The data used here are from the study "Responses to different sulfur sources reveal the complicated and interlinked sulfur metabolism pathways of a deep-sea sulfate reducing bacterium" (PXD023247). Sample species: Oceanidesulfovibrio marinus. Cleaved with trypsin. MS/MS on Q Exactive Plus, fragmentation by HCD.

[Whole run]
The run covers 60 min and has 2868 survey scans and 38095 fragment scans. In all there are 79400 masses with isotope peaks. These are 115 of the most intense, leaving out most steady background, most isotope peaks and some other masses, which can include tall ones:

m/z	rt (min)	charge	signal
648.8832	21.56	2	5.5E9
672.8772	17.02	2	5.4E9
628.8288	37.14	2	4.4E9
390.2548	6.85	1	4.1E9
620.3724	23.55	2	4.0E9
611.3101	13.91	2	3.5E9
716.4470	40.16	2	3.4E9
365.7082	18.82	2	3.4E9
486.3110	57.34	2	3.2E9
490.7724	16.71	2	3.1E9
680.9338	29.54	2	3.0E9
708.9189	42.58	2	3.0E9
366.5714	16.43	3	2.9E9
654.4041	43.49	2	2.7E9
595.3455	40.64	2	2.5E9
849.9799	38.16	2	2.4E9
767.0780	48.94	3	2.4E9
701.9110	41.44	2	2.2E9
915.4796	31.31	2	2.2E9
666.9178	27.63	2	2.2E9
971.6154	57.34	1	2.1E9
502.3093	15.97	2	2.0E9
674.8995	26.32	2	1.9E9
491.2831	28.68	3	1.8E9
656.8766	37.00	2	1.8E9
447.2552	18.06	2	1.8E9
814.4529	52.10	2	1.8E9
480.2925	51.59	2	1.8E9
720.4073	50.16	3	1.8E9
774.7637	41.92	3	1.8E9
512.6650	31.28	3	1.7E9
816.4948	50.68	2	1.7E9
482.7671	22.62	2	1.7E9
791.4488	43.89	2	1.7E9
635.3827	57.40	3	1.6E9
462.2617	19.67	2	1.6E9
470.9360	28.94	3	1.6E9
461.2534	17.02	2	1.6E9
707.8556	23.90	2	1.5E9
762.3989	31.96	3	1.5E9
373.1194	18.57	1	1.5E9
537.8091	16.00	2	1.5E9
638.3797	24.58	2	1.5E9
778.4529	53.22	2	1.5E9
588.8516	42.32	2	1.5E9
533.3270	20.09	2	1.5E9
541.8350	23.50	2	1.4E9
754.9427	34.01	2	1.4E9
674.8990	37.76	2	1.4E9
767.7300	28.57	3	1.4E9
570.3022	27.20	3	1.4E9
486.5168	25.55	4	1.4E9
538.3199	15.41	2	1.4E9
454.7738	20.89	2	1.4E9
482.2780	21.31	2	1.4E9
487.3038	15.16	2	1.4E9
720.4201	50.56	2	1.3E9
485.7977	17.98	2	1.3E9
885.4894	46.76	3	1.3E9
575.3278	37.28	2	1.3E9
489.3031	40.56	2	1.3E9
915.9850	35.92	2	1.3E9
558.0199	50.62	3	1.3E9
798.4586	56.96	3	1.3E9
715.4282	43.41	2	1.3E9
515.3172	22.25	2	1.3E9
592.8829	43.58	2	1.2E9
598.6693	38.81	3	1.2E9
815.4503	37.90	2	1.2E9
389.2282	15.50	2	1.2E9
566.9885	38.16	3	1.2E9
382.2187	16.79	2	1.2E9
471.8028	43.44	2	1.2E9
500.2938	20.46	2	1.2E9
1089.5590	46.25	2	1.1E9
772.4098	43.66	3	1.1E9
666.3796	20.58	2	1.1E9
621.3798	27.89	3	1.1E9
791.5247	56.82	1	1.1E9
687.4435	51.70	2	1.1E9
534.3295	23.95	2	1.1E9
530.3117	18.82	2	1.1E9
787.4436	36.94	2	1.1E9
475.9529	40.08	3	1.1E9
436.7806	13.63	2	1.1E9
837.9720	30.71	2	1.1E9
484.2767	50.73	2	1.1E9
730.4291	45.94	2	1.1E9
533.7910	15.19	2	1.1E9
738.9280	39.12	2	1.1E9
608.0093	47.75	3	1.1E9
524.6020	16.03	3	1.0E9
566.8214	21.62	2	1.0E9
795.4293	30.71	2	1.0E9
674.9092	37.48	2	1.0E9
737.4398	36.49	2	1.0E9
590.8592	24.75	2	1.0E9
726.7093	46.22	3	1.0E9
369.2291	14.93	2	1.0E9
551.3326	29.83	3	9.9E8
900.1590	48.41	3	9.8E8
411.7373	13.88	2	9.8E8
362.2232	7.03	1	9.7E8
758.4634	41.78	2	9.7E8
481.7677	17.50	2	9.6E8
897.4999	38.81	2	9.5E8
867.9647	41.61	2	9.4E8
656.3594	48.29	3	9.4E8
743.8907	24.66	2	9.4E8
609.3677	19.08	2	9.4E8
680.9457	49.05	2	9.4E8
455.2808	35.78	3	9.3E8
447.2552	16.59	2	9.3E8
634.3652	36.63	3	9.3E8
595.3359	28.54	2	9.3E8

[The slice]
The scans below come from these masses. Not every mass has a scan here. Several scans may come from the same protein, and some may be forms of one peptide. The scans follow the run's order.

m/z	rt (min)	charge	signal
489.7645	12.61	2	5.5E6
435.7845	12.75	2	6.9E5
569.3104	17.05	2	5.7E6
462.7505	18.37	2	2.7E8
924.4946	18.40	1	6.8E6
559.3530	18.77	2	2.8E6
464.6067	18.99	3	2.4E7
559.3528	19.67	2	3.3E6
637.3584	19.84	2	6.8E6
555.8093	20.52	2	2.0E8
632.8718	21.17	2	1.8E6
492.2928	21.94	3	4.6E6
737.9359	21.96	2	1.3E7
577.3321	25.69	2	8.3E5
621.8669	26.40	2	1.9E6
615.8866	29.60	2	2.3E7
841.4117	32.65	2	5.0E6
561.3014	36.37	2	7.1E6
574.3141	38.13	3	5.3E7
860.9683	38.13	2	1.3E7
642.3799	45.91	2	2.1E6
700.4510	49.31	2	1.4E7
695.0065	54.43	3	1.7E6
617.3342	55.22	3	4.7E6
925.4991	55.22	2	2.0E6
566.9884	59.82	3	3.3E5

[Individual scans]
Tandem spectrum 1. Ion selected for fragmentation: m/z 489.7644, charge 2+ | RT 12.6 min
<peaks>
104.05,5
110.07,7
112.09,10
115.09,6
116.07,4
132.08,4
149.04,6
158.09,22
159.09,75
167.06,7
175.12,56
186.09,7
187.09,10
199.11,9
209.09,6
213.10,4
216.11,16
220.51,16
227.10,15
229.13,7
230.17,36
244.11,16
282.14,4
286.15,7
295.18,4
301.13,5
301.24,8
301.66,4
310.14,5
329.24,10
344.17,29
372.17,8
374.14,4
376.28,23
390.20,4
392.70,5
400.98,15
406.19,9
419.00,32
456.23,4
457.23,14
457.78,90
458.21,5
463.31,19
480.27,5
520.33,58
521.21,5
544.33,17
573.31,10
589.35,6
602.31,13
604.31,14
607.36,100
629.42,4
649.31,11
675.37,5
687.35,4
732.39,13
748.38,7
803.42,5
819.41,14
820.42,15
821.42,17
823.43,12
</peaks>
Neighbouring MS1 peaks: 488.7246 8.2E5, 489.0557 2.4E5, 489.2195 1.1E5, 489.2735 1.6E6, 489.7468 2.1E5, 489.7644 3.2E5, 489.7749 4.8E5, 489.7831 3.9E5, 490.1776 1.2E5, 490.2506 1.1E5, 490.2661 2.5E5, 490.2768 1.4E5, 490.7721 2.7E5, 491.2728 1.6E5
Identified fragments:
a3: 158.09
immonium W: 159.09
b3: 186.09
cleaved tag: 230.17
y4-H2O++: 295.18
GGW internal: 301.13
a4: 344.17
b4: 372.17
y1: 376.28
y2: 463.31
y3: 520.33
y4-H2O: 589.35
y4: 607.36
Interpretation: AGGWSGSK(+229.16) (98%)
Protein: Radical SAM protein (E8L03_13095, A0ABX6NJF3)

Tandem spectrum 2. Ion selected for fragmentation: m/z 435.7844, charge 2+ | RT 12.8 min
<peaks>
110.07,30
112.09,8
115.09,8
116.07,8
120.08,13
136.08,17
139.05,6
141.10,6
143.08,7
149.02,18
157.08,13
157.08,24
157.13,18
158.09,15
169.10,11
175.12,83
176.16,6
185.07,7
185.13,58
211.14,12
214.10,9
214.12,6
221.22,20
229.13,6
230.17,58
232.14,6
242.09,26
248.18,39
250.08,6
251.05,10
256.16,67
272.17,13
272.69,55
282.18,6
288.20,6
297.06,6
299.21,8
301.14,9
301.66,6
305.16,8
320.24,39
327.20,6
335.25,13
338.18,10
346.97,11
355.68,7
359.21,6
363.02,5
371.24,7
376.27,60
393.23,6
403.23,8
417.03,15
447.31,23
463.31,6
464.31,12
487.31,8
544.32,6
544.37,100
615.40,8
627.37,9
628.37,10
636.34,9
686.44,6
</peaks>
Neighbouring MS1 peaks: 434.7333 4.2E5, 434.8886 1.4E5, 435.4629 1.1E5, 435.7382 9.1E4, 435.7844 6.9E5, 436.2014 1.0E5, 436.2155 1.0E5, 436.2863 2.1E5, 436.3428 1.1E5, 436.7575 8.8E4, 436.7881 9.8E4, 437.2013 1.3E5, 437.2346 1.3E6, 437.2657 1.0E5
Identified fragments:
a2: 157.13
b2: 185.13
AAA internal: 214.12
cleaved tag: 230.17
b3: 256.16
a4: 299.21
b4: 327.20
y1: 376.27
y2: 447.31
y3: 544.37
y4: 615.40
y5: 686.44
Interpretation: LAAAPAK(+229.16) (95%)
Protein: DUF1641 domain-containing protein (E8L03_05430, A0ABX6NCS0)

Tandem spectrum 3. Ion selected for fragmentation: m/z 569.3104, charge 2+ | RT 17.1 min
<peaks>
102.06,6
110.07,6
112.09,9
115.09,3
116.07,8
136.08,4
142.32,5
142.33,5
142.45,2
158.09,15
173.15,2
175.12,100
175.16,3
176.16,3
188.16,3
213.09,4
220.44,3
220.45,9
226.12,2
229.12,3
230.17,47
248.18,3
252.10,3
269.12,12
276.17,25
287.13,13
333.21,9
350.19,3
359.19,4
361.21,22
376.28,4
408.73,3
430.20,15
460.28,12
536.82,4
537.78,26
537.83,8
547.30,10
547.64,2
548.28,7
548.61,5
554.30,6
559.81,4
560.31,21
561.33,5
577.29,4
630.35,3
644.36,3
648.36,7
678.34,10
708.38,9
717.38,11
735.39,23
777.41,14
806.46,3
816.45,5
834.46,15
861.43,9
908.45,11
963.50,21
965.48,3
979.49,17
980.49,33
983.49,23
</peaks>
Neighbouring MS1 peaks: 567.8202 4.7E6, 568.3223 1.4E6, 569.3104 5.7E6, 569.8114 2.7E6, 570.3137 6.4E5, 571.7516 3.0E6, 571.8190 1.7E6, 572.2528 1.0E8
Identified fragments:
immonium E: 102.06
immonium R-NH3: 112.09
y1-NH3: 158.09
y1: 175.12
VE internal: 229.12
cleaved tag: 230.17
y2-NH3: 287.13
a1: 333.21
b1: 361.21
b2: 460.28
precursor-H2O++: 560.31
b3: 561.33
y5: 577.29
b4-H2O: 630.35
b4: 648.36
y6: 678.34
b5-H2O: 717.38
b5: 735.39
y7: 777.41
a6: 806.46
b6-H2O: 816.45
b6: 834.46
b7: 963.50
Interpretation: (+229.16)-MVTSSVER (99%)
Protein: Flagellar brake protein (E8L03_18990, A0ABX6NMG0)

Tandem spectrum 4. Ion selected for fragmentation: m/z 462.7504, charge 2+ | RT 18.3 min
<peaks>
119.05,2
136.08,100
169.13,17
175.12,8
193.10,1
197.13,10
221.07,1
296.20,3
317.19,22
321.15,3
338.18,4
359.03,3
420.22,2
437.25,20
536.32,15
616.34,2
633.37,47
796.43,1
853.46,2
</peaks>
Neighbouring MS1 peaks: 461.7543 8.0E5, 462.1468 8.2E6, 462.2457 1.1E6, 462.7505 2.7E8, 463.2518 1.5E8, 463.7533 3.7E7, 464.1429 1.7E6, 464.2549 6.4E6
Identified fragments:
immonium Y: 136.08
PV-CO internal: 169.13
y1: 175.12
PV internal: 197.13
PVV internal: 296.20
y5++: 317.19
y2-NH3: 321.15
y2: 338.18
y3-NH3: 420.22
y3: 437.25
y4: 536.32
y5-NH3: 616.34
y5: 633.37
y6: 796.43
y7: 853.46
Interpretation: AGYPVVYR (99%)
Protein: Tripartite tricarboxylate transporter substrate binding protein (DQK91_02585, A0A6P1ZQS4)

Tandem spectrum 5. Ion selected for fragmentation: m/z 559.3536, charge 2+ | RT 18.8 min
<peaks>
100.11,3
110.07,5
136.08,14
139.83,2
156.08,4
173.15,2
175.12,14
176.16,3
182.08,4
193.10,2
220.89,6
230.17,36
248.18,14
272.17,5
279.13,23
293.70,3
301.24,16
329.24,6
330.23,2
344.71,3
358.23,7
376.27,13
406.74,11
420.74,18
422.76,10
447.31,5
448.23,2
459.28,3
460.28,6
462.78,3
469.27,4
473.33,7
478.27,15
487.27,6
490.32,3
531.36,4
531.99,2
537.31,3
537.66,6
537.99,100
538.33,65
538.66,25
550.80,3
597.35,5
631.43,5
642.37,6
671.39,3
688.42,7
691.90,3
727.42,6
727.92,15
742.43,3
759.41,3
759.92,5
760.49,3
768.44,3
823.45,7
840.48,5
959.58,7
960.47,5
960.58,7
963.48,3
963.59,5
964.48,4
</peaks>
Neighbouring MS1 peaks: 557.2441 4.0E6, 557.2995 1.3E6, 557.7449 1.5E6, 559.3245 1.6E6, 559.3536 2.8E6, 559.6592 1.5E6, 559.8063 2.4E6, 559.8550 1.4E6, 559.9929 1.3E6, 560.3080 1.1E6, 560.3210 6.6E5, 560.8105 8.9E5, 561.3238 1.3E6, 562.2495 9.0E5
Identified fragments:
cleaved tag: 230.17
a2: 330.23
b2: 358.23
y1: 376.27
y2: 447.31
b5: 671.39
b6: 742.43
Interpretation: (+229.16)-GALEAAK(+229.16) (35%); (+229.16)-GAIEAAK(+229.16) (30%); (+229.16)-GAEIAAK(+229.16) (15%)
Protein: Tetratricopeptide repeat protein (E8L03_17325, A0ABX6NLK3), if the peptide is right

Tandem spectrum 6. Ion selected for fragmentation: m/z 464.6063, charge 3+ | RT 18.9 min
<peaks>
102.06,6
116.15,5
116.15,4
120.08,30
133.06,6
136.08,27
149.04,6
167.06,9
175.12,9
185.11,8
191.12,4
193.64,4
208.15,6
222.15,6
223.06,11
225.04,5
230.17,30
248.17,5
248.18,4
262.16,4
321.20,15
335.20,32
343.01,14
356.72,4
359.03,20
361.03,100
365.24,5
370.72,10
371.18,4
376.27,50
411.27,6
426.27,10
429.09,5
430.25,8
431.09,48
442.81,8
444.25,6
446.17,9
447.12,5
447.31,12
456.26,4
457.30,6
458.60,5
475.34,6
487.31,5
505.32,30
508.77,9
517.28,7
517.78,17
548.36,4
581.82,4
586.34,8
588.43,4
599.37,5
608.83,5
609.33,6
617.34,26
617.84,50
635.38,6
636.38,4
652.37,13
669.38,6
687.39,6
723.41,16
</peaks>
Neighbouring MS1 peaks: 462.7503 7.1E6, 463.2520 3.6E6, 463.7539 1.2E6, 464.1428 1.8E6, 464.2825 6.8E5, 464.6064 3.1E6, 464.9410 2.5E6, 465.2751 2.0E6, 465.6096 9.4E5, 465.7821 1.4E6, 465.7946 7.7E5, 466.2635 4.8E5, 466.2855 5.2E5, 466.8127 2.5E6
Identified fragments:
immonium E: 102.06
immonium F: 120.08
b1++: 193.64
b2++: 222.15
cleaved tag: 230.17
b3-NH3++: 262.16
b4++: 335.20
b5++: 370.72
y1: 376.27
b2-NH3: 426.27
b6++: 444.25
precursor-H2O+++: 458.60
y2-H2O: 487.31
y2: 505.32
b7++: 508.77
b4: 669.38
Interpretation: (+229.16)-RGPEAFEK(+229.16) (99%)
Protein: Tripartite tricarboxylate transporter substrate binding protein (DQK91_02585, A0A6P1ZQS4)

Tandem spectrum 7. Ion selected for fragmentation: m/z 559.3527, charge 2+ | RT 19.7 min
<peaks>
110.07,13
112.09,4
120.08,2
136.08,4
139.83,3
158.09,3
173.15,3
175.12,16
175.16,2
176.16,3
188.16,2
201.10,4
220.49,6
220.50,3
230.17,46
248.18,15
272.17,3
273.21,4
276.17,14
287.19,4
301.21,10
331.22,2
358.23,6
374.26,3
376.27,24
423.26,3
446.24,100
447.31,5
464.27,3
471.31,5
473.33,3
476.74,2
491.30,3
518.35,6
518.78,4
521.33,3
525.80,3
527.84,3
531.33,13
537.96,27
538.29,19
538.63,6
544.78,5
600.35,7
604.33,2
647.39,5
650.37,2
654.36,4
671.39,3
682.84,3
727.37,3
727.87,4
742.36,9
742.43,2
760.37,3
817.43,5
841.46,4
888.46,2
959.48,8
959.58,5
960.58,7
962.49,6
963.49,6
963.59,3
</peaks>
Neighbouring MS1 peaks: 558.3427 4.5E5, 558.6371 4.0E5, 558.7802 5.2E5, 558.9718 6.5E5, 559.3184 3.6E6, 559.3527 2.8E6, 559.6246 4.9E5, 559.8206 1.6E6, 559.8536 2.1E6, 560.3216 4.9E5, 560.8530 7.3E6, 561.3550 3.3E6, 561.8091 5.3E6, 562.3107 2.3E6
Identified fragments:
cleaved tag: 230.17
b1: 287.19
b2: 358.23
y1: 376.27
y2: 447.31
b3: 471.31
y3: 518.35
b4: 600.35
y4: 647.39
b5: 671.39
b6: 742.43
Interpretation: (+229.16)-GALEAAK(+229.16) (50%); (+229.16)-GAIEAAK(+229.16) (40%)
I/L variants: identical fragment masses.
Protein: Tetratricopeptide repeat protein (E8L03_17325, A0ABX6NLK3)

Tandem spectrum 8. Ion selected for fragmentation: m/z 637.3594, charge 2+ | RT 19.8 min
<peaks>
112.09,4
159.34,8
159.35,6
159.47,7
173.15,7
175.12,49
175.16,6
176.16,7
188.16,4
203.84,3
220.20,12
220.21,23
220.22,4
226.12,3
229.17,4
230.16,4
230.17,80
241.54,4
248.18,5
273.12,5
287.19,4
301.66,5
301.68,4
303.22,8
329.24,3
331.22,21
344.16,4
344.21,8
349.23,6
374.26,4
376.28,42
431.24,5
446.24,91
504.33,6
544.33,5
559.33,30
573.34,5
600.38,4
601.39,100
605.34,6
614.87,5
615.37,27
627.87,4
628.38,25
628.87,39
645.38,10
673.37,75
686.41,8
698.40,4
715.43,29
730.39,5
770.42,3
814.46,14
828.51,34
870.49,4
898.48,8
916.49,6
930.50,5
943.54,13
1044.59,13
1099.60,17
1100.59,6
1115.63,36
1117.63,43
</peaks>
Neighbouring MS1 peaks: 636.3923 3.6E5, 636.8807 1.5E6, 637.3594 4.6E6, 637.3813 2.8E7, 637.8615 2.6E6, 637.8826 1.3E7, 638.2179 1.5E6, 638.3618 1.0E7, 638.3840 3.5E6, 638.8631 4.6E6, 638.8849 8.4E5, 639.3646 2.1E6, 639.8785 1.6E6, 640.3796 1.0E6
Identified fragments:
immonium R-NH3: 112.09
y1: 175.12
cleaved tag: 230.17
y2-NH3: 273.12
y3-NH3: 344.16
b1: 344.21
b2: 431.24
b3: 544.33
b4: 615.37
b5: 686.41
y7: 730.39
b6: 814.46
y9: 930.50
b9: 1099.60
Interpretation: (+229.16)-NSLAAQVADR (90%)
Protein: histidine kinase (E8L03_02705, A0ABX6NCD1)
Likely co-fragmented peptide: (+229.16)-TDLNPQK(+229.16) [z=2] - y1 376.28, b2 446.24, y2 504.33, b3 559.33, y3 601.39, b4 673.37, y4 715.43, y5 828.51, b6 898.48, y6 943.54

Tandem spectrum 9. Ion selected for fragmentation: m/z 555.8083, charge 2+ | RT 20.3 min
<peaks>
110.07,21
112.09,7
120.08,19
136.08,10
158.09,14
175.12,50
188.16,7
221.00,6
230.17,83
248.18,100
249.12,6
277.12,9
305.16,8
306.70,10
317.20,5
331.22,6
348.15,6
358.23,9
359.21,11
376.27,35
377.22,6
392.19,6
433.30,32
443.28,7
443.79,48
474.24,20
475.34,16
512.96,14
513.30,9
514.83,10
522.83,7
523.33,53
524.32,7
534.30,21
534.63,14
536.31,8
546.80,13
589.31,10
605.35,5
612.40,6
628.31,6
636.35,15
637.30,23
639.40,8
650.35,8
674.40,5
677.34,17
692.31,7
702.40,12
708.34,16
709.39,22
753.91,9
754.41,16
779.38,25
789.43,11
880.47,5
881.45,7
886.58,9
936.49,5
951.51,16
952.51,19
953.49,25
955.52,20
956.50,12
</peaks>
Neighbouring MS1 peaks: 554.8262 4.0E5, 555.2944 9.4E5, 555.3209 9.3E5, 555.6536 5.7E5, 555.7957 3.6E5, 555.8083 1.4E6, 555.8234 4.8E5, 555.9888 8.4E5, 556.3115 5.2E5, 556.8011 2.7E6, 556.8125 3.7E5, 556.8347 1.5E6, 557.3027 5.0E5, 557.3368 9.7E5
Identified fragments:
immonium R-NH3: 112.09
immonium F: 120.08
y1-NH3: 158.09
y1: 175.12
cleaved tag: 230.17
y2-NH3: 305.16
b1: 317.20
y3-NH3: 392.19
precursor-H2O++: 546.80
b4: 589.31
a5: 674.40
b5: 702.40
b6: 789.43
b7: 936.49
Interpretation: (+229.16)-SSQGISFR (90%)
Protein: DUF3124 domain-containing protein (E8L03_05110, A0ABX6NDC5)

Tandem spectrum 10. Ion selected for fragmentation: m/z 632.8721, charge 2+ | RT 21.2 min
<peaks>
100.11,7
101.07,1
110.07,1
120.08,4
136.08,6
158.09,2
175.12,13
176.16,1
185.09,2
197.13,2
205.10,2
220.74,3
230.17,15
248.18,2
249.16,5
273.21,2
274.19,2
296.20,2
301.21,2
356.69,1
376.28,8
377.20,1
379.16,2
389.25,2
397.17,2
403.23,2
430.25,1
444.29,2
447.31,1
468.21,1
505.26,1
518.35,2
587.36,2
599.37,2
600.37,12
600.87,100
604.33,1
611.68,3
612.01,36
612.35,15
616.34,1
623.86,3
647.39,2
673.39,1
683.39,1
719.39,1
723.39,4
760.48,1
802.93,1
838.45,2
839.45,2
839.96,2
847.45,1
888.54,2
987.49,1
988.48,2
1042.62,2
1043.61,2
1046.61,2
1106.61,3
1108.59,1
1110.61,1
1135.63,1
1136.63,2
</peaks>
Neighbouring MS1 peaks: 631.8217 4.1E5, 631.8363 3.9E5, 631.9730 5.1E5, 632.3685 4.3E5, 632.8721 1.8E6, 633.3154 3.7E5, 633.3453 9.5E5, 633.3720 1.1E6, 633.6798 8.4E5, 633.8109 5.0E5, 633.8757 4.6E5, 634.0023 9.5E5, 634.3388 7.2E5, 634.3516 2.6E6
Identified fragments:
cleaved tag: 230.17
y1: 376.28
b1: 377.20
y2: 447.31
b3: 505.26
y3: 518.35
precursor-CH4SO++: 600.87
precursor-H2O++: 623.86
y4: 647.39
b5-CH4SO: 683.39
y5: 760.48
y7: 888.54
Interpretation: (+229.16)-M(+15.99)GALEAAK(+229.16) (90%)
Protein: Tetratricopeptide repeat protein (E8L03_17325, A0ABX6NLK3)

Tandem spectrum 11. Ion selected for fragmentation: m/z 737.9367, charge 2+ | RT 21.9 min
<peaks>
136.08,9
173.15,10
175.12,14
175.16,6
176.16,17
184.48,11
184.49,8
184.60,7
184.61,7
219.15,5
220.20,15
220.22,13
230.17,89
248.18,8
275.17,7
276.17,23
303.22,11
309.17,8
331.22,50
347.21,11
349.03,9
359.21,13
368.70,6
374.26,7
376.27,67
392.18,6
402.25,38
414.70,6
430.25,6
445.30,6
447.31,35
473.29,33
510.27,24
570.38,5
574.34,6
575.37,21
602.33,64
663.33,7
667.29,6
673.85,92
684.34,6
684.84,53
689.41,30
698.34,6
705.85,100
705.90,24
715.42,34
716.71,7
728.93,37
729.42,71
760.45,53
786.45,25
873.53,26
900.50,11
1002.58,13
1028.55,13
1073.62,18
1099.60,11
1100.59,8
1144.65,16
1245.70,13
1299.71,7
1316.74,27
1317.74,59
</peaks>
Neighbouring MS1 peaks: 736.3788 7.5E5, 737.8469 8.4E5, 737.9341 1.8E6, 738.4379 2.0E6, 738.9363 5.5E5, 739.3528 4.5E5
Identified fragments:
cleaved tag: 230.17
a1: 303.22
b1: 331.22
a2: 374.26
y1: 376.27
b2: 402.25
a3: 445.30
y2: 447.31
b3: 473.29
a4: 574.34
y3: 575.37
b4: 602.33
y4: 689.41
b5: 715.42
precursor-H2O++: 728.93
precursor-NH3++: 729.42
y5: 760.45
b6: 786.45
y6: 873.53
b7: 900.50
y7: 1002.58
b8: 1028.55
y8: 1073.62
b9: 1099.60
y9: 1144.65
Interpretation: (+229.16)-TAAEIANQAK(+229.16) (99%)
Protein: Sensory/regulatory protein RpfC (DQK91_00505, A0A6P1ZLR0)

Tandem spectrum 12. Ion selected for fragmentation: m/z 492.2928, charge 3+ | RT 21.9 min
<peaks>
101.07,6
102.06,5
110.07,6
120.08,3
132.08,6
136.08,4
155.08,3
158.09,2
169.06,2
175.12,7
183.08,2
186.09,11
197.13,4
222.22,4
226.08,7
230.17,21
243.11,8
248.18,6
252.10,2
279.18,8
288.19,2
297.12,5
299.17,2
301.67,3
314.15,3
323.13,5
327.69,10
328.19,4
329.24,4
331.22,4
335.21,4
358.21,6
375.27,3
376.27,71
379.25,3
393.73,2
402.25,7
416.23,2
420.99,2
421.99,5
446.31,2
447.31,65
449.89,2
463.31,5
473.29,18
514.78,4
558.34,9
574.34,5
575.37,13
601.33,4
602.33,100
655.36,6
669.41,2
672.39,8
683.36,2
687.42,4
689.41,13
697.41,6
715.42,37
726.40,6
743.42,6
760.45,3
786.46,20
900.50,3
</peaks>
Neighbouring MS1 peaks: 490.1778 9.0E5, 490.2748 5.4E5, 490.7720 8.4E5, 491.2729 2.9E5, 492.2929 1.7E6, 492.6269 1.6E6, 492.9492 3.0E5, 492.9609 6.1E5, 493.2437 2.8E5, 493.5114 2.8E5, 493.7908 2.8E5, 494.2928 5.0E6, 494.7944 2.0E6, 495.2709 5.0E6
The same neutral mass as scan 11, at another charge and at about the same time. The peaks in common include that scan's b5, b6, b7, y1, y2, y3, y4 and y5.
Identified fragments:
immonium Q: 101.07
immonium E: 102.06
AN-CO internal: 158.09
AN internal: 186.09
cleaved tag: 230.17
NQ internal: 243.11
y3++: 288.19
IAN internal: 299.17
ANQ internal: 314.15
b1: 331.22
y1: 376.27
b2: 402.25
y2: 447.31
b3: 473.29
y3-NH3: 558.34
a4: 574.34
y3: 575.37
b4: 602.33
y4-NH3: 672.39
a5: 687.42
y4: 689.41
b5-H2O: 697.41
b5: 715.42
y5-NH3: 743.42
y5: 760.45
b6: 786.46
b7: 900.50
Interpretation: (+229.16)-TAAEIANQAK(+229.16) (99%)
Protein: Sensory/regulatory protein RpfC (DQK91_00505, A0A6P1ZLR0)

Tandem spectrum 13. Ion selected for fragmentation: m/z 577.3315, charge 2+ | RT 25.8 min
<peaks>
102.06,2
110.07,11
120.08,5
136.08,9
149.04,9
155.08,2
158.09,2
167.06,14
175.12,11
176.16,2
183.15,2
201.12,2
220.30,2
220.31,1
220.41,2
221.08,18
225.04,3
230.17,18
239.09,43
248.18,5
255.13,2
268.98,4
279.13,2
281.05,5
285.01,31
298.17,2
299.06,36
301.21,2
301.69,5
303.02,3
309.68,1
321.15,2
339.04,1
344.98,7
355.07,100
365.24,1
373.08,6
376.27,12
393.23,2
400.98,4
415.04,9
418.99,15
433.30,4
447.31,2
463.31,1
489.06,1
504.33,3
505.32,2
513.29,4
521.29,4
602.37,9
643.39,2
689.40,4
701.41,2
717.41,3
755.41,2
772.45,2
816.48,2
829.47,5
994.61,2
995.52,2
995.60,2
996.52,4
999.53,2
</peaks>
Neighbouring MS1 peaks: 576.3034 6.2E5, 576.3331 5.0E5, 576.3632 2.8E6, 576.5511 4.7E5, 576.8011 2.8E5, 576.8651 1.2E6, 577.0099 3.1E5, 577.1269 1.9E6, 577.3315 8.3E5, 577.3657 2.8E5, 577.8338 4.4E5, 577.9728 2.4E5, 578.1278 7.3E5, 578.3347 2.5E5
Identified fragments:
immonium Y: 136.08
y1-NH3: 158.09
y1: 175.12
cleaved tag: 230.17
b1: 301.21
y2-NH3: 321.15
b3: 521.29
b5: 717.41
b6: 816.48
Interpretation: (+229.16)-AGYPVVYR (90%)
Protein: Tripartite tricarboxylate transporter substrate binding protein (DQK91_02585, A0A6P1ZQS4)

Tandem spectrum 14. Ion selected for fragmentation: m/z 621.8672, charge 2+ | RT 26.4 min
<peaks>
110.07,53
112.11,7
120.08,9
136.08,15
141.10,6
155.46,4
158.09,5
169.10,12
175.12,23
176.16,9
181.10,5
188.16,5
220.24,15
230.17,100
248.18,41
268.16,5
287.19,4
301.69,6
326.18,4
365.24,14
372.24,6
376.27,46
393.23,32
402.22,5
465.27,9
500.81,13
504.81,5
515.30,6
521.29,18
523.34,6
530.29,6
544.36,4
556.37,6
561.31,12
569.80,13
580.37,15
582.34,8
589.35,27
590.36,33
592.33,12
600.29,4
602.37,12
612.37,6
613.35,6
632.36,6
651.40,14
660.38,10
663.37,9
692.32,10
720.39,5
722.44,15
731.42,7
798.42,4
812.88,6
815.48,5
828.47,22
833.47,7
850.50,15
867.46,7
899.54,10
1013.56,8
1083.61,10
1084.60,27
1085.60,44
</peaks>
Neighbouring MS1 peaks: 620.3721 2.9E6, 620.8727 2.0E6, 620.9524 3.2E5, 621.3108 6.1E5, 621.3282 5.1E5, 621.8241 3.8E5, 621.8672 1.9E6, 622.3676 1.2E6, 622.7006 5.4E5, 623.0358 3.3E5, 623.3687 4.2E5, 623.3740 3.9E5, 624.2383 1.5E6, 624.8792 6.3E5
Identified fragments:
immonium F: 120.08
immonium Y: 136.08
cleaved tag: 230.17
a1: 365.24
y1: 376.27
b1: 393.23
b2: 521.29
y2: 523.34
y3: 580.37
b3: 592.33
precursor-NH3++: 613.35
y4: 651.40
b4: 663.37
b5: 720.39
y5: 722.44
y6-NH3: 833.47
y6: 850.50
b6: 867.46
Interpretation: (+229.16)-YQAAGFK(+229.16) (99%)
Protein: Tripartite tricarboxylate transporter substrate binding protein (DQK91_02585, A0A6P1ZQS4)

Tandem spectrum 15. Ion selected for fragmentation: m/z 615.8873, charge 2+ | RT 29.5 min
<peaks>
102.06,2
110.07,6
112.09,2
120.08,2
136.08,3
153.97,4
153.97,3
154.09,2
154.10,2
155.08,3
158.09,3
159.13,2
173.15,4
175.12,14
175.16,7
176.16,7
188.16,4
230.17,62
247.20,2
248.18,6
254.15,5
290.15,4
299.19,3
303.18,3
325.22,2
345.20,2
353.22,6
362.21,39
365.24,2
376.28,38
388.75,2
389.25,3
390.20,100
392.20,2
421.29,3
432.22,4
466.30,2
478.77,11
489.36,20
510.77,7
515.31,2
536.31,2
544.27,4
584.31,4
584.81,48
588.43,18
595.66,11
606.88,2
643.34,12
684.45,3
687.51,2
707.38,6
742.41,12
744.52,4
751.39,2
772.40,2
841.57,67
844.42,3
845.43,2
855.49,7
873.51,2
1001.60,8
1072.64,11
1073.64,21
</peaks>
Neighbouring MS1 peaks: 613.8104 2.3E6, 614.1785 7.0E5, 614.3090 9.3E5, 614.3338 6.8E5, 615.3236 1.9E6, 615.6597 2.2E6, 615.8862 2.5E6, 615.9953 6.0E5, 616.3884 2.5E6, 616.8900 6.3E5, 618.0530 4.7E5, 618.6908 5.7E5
Identified fragments:
PG internal: 155.08
cleaved tag: 230.17
PGV internal: 254.15
PGVV internal: 353.22
a1: 362.21
y1: 376.28
b1: 390.20
y6++: 421.29
PGVVI internal: 466.30
y2: 489.36
b3: 544.27
y3: 588.43
precursor-H2O++: 606.88
b4: 643.34
b5: 742.41
y5: 744.52
y6: 841.57
b6: 855.49
Interpretation: (+229.16)-C(+57.02)PGVVIK(+229.16) (99%)
Protein: DUF3124 domain-containing protein (E8L03_05110, A0ABX6NDC5)

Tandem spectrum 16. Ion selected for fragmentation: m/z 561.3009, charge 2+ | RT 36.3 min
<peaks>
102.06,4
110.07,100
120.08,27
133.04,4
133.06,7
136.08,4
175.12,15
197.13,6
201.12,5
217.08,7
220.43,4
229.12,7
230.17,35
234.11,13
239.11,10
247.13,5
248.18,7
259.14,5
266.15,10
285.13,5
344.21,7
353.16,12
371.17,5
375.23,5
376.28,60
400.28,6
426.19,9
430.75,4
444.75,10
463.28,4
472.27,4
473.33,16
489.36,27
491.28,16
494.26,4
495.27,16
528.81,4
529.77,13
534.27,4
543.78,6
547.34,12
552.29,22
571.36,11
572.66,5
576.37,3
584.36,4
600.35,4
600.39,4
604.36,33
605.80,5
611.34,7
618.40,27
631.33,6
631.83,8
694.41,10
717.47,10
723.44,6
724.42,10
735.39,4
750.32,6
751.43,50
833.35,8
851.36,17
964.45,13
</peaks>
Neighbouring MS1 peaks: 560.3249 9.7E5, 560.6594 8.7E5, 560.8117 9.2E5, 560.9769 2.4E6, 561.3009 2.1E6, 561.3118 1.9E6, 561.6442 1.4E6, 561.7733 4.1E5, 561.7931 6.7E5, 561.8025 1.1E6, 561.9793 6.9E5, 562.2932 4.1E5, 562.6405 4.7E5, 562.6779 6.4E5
Identified fragments:
immonium H: 110.07
immonium F: 120.08
y1: 133.06
y2-NH3: 217.08
cleaved tag: 230.17
y2: 234.11
HT internal: 239.11
FH internal: 285.13
b1: 344.21
y3-H2O: 353.16
y3: 371.17
b5++: 444.75
a2: 463.28
b2: 491.28
b6++: 495.27
precursor-H2O++: 552.29
a3: 576.37
b3: 604.36
a4: 723.44
b4: 751.43
Interpretation: (+229.16)-NFLFHTN (98%)
Protein: Radical SAM protein (E8L03_13095, A0ABX6NJF3)

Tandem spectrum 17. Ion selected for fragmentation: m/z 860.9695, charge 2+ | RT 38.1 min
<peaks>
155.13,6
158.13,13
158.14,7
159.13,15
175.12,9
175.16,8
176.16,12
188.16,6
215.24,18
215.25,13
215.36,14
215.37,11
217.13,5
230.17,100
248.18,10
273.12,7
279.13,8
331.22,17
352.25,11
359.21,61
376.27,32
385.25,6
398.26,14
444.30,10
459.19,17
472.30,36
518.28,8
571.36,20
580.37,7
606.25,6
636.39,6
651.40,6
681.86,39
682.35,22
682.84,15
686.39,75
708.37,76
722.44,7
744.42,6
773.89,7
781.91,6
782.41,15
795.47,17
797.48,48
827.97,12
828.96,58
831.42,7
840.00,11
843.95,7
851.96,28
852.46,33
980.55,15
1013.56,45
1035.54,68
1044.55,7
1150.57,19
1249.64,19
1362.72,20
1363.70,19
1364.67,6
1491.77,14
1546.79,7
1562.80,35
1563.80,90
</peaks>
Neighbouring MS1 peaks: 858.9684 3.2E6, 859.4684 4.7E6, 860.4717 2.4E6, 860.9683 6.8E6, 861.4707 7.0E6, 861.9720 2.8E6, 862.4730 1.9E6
Compared with scan 14, this peptide measures about 478.20 Da heavier. Shared peaks include that scan's y1, y3, y4 and y5.
Identified fragments:
cleaved tag: 230.17
a1: 331.22
b1: 359.21
y1: 376.27
a2: 444.30
b2: 472.30
b3: 571.36
y3: 580.37
y4: 651.40
y10++: 681.86
b4: 708.37
y5: 722.44
precursor-H2O++: 851.96
precursor-NH3++: 852.46
y7: 1013.56
y8: 1150.57
y9: 1249.64
y10: 1362.72
Interpretation: (+229.16)-EIVDYQAAGFK(+229.16), carrying a sodium ion in place of a proton (+21.982 Da) at an undetermined site (90%)
Protein: Tripartite tricarboxylate transporter substrate binding protein (DQK91_02585, A0A6P1ZQS4)

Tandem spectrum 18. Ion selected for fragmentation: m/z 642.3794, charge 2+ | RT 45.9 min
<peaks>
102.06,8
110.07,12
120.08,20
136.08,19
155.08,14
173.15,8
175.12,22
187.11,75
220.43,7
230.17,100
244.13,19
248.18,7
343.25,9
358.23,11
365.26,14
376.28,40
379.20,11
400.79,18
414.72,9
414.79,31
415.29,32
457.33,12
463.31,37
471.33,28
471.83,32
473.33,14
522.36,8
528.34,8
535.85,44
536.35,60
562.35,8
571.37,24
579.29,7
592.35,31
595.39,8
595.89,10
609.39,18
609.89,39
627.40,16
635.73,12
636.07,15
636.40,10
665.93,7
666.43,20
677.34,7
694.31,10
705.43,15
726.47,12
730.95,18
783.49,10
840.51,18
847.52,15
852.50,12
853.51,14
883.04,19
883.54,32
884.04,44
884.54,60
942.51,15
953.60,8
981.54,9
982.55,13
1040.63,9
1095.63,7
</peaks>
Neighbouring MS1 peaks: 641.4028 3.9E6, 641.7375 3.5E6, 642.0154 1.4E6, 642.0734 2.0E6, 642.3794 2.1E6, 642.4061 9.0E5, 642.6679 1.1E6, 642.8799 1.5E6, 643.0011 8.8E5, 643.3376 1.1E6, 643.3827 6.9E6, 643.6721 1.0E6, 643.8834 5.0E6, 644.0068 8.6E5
Identified fragments:
y2: 187.11
cleaved tag: 230.17
y3: 244.13
b1: 343.25
b3: 528.34
b4-H2O: 609.39
b4: 627.40
b5: 726.47
b6: 783.49
b7: 840.51
b8: 953.60
b9: 1040.63
Interpretation: (+229.16)-LANVVGGLSGPA (99%)
Protein: Dihydroorotate dehydrogenase (pyrD, A0ABX6NJV3)

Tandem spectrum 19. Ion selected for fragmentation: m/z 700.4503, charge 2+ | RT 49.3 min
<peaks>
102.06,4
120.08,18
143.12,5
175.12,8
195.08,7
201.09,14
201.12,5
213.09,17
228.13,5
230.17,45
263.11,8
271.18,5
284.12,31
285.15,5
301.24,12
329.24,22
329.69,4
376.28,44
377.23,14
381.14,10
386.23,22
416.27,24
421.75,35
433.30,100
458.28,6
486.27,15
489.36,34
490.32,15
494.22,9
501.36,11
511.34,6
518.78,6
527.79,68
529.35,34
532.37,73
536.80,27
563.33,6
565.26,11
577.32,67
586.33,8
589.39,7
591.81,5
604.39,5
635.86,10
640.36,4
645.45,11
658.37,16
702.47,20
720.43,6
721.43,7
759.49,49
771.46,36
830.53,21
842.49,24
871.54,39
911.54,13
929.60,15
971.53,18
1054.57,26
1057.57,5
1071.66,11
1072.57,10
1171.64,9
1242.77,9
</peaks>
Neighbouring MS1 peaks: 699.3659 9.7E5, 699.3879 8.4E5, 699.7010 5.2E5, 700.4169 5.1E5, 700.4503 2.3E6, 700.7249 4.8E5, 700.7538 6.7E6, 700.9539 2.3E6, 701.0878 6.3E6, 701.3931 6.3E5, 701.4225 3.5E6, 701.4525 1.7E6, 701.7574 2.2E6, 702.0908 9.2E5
Identified fragments:
cleaved tag: 230.17
a1: 301.24
b1: 329.24
y1: 376.28
b2: 416.27
y2: 489.36
a3: 501.36
b3-H2O: 511.34
b3: 529.35
y3: 604.39
y6: 871.54
b7: 911.54
y8: 1071.66
Interpretation: (+229.16)-VSLPGLDLK(+229.16) (99%)
Protein: Dihydroorotate dehydrogenase (pyrD, A0ABX6NJV3)
Likely co-fragmented peptide: (+229.16)-LGGNSLAETVVAGGIVGK(+229.16) [z=3] - y2 433.30, y3 532.37, y4 645.45, b5 658.37, y5 702.47, y6 759.49, b6 771.46, y7 830.53, b7 842.49, y8 929.60, b8 971.53, b10 1171.64

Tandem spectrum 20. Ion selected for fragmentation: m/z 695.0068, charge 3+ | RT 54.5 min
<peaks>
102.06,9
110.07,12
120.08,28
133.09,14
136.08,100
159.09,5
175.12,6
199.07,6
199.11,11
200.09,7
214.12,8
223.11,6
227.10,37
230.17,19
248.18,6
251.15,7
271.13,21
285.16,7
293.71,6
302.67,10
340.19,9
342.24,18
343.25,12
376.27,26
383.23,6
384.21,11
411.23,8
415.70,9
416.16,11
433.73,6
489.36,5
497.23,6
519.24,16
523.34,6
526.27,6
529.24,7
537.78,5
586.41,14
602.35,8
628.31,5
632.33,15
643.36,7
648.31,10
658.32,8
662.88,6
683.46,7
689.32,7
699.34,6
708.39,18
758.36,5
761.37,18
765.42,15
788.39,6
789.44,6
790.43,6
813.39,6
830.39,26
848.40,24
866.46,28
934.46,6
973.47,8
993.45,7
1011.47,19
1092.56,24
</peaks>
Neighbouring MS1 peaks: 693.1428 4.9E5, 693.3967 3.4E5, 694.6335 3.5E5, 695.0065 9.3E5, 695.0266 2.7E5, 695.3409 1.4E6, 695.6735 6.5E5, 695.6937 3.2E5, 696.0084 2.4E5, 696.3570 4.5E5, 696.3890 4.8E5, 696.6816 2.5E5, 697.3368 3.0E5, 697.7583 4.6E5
Identified fragments:
immonium E: 102.06
immonium H: 110.07
immonium Y: 136.08
cleaved tag: 230.17
VNA internal: 285.16
y4: 411.23
YDH internal: 416.16
b2: 519.24
YDHL internal: 529.24
b3: 632.33
y6: 689.32
b4: 761.37
y7: 788.39
b5-H2O: 830.39
b5: 848.40
y9: 973.47
b6-H2O: 993.45
b6: 1011.47
Interpretation: (+229.16)-EC(+57.02)IESYVNAVYDHLAA (99%)
Protein: Flagellar brake protein (E8L03_18990, A0ABX6NMG0)

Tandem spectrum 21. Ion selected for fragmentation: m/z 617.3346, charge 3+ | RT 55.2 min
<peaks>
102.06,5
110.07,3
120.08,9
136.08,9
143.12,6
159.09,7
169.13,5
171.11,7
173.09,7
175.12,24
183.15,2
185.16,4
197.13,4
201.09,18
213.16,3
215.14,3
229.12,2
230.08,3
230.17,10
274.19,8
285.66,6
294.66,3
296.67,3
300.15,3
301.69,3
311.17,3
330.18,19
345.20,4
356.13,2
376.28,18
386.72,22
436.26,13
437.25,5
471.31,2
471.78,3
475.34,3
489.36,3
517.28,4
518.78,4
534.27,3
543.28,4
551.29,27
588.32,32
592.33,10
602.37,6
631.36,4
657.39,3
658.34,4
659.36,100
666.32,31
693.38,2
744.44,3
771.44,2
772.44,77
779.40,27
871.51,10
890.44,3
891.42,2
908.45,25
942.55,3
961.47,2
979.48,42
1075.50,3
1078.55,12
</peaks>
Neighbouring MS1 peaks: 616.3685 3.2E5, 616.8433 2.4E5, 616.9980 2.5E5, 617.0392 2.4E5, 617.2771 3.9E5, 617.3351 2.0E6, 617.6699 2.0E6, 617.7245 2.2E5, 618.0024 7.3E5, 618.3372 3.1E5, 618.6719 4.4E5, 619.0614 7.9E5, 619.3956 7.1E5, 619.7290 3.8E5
Identified fragments:
immonium E: 102.06
immonium Y: 136.08
VA-CO internal: 143.12
VA internal: 171.11
AT internal: 173.09
y1: 175.12
LV-CO internal: 185.16
AE internal: 201.09
LV internal: 213.16
LD internal: 229.12
DN internal: 230.08
cleaved tag: 230.17
y2: 274.19
VAE internal: 300.15
b1: 345.20
y3: 437.25
b3: 517.28
y4-NH3: 534.27
y4: 551.29
b4: 588.32
a5: 631.36
b5: 659.36
y5: 666.32
a6: 744.44
b6: 772.44
y6: 779.40
b7: 871.51
y7-H2O: 890.44
y7-NH3: 891.42
y7: 908.45
b8: 942.55
y8-H2O: 961.47
y8: 979.48
y9: 1078.55
Interpretation: (+229.16)-DATAALVAELDNYVR (99%)
Protein: histidine kinase (E8L03_02705, A0ABX6NCD1)

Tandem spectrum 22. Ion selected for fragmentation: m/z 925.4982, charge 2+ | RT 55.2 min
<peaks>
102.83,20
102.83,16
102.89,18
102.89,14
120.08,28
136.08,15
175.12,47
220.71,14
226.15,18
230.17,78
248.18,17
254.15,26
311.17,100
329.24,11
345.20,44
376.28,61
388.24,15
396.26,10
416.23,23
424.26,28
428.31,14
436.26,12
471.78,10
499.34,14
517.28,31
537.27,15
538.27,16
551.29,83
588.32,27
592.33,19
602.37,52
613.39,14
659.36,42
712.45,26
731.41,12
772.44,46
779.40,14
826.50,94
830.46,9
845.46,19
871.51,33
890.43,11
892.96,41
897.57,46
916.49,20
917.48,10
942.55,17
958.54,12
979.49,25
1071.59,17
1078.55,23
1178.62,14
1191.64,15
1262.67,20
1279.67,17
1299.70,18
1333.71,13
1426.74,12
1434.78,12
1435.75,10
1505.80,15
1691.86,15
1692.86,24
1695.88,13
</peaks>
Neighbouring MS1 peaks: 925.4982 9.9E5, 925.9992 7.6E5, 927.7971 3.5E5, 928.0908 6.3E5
Same neutral mass as scan 21, in a different charge state and at about the same time. Recurring here: that scan's b6, b7, b8, y1, y4, y6, y8 and y9.
Identified fragments:
immonium Y: 136.08
y1: 175.12
cleaved tag: 230.17
b1: 345.20
a2: 388.24
b2: 416.23
b3: 517.28
y4: 551.29
b4: 588.32
b5: 659.36
b6: 772.44
y6: 779.40
b7: 871.51
y7-H2O: 890.43
precursor-H2O++: 916.49
b8: 942.55
y8: 979.49
b9: 1071.59
y9: 1078.55
y10: 1191.64
y11: 1262.67
b11: 1299.70
y12: 1333.71
y14: 1505.80
Interpretation: (+229.16)-DATAALVAELDNYVR (99%)
Protein: histidine kinase (E8L03_02705, A0ABX6NCD1)

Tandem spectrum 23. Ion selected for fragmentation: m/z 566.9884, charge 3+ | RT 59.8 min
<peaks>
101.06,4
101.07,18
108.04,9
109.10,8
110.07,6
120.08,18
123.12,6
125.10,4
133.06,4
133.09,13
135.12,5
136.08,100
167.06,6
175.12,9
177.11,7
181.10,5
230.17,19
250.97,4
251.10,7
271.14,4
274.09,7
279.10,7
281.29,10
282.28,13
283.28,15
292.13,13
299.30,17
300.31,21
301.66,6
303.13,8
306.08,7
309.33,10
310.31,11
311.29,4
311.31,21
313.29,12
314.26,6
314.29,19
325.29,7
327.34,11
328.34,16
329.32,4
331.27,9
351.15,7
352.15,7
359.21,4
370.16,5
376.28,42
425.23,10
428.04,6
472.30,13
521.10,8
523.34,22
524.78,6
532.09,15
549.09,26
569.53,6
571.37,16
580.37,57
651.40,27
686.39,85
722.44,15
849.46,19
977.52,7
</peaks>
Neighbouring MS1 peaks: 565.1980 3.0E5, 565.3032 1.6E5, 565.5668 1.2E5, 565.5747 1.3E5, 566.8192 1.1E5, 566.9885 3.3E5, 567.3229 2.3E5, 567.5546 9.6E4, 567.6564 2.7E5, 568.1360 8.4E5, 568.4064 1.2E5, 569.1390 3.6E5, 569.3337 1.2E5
Relative to scan 17, this peptide measures about 21.98 Da lighter. Recurring here: that scan's b1, b2, b3, y1, y3, y4 and y5. Moved by the same mass: scan 17's b4 to 686.39.
Identified fragments:
immonium Q: 101.07
immonium F: 120.08
immonium Y: 136.08
cleaved tag: 230.17
DY-CO internal: 251.10
QAA internal: 271.14
DY internal: 279.10
YQ internal: 292.13
b1: 359.21
y1: 376.28
b2: 472.30
y2: 523.34
b3: 571.37
y3: 580.37
y4: 651.40
b4: 686.39
y5: 722.44
b5: 849.46
b6: 977.52
Interpretation: (+229.16)-EIVDYQAAGFK(+229.16) (99%)
Protein: Tripartite tricarboxylate transporter substrate binding protein (DQK91_02585, A0A6P1ZQS4)

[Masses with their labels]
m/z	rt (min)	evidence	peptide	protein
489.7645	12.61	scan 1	AGGWSGSK(+229.16)	Radical SAM protein (A0ABX6NJF3)
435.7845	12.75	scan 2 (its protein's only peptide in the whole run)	LAAAPAK(+229.16)	DUF1641 domain-containing protein (A0ABX6NCS0) (rests on one peptide)
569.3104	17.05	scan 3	(+229.16)-MVTSSVER	Flagellar brake protein (A0ABX6NMG0)
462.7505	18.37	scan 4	AGYPVVYR	Tripartite tricarboxylate transporter substrate binding protein (A0A6P1ZQS4)
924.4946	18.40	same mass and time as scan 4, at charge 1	AGYPVVYR	Tripartite tricarboxylate transporter substrate binding protein (A0A6P1ZQS4)
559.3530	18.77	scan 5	(+229.16)-GALEAAK(+229.16) (only a guess)	Tetratricopeptide repeat protein (A0ABX6NLK3), if the peptide is right
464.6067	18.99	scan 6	(+229.16)-RGPEAFEK(+229.16)	Tripartite tricarboxylate transporter substrate binding protein (A0A6P1ZQS4)
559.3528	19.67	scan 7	(+229.16)-GALEAAK(+229.16) (I or L uncertain)	Tetratricopeptide repeat protein (A0ABX6NLK3)
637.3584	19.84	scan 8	(+229.16)-NSLAAQVADR	histidine kinase (A0ABX6NCD1)
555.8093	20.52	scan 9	(+229.16)-SSQGISFR	DUF3124 domain-containing protein (A0ABX6NDC5)
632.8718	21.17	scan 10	(+229.16)-M(+15.99)GALEAAK(+229.16)	Tetratricopeptide repeat protein (A0ABX6NLK3)
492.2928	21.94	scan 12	(+229.16)-TAAEIANQAK(+229.16)	Sensory/regulatory protein RpfC (A0A6P1ZLR0)
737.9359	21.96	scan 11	(+229.16)-TAAEIANQAK(+229.16)	Sensory/regulatory protein RpfC (A0A6P1ZLR0)
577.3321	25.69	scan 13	(+229.16)-AGYPVVYR	Tripartite tricarboxylate transporter substrate binding protein (A0A6P1ZQS4)
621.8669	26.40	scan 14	(+229.16)-YQAAGFK(+229.16)	Tripartite tricarboxylate transporter substrate binding protein (A0A6P1ZQS4)
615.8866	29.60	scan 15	(+229.16)-C(+57.02)PGVVIK(+229.16)	DUF3124 domain-containing protein (A0ABX6NDC5)
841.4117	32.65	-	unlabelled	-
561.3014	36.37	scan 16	(+229.16)-NFLFHTN	Radical SAM protein (A0ABX6NJF3)
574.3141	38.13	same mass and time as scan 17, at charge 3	(+229.16)-EIVDYQAAGFK(+229.16) with a sodium ion in place of a proton (+21.982 Da); the site is not settled	Tripartite tricarboxylate transporter substrate binding protein (A0A6P1ZQS4)
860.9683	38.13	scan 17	(+229.16)-EIVDYQAAGFK(+229.16) + a sodium ion in place of a proton (+21.982 Da) (site open)	Tripartite tricarboxylate transporter substrate binding protein (A0A6P1ZQS4)
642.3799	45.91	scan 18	(+229.16)-LANVVGGLSGPA	pyrD
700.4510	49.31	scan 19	(+229.16)-VSLPGLDLK(+229.16)	pyrD
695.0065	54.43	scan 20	(+229.16)-EC(+57.02)IESYVNAVYDHLAA	Flagellar brake protein (A0ABX6NMG0)
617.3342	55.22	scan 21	(+229.16)-DATAALVAELDNYVR	histidine kinase (A0ABX6NCD1)
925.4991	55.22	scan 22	(+229.16)-DATAALVAELDNYVR	histidine kinase (A0ABX6NCD1)
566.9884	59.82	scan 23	(+229.16)-EIVDYQAAGFK(+229.16)	Tripartite tricarboxylate transporter substrate binding protein (A0A6P1ZQS4)

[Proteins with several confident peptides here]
- Scans 1 and 16: 2 peptides of Radical SAM protein (E8L03_13095, A0ABX6NJF3). These scans cover residues 211-217 and 485-492 of its 493 residues.
- Scans 3 and 20: 2 peptides of Flagellar brake protein (E8L03_18990, A0ABX6NMG0). These scans cover residues 1-8 and 205-220 of its 220 residues.
- Scans 4, 6, 13, 14, 17 and 23: 4 peptides of Tripartite tricarboxylate transporter substrate binding protein (DQK91_02585, A0A6P1ZQS4). These scans cover residues 259-269 and 284-298 of its 316 residues.
- Scans 7 and 10: 2 peptides of Tetratricopeptide repeat protein (E8L03_17325, A0ABX6NLK3). These scans cover residues 639-646 of its 792 residues. Scan 5 may belong here too.
- Scans 8, 21 and 22: 2 peptides of histidine kinase (E8L03_02705, A0ABX6NCD1). These scans cover residues 189-198 and 834-848 of its 861 residues.
- Scans 9 and 15: 2 peptides of DUF3124 domain-containing protein (E8L03_05110, A0ABX6NDC5). These scans cover residues 149-163 of its 167 residues.
- Scans 18 and 19: 2 peptides of Dihydroorotate dehydrogenase (pyrD, A0ABX6NJV3). These scans cover residues 13-21 and 216-227 of its 311 residues.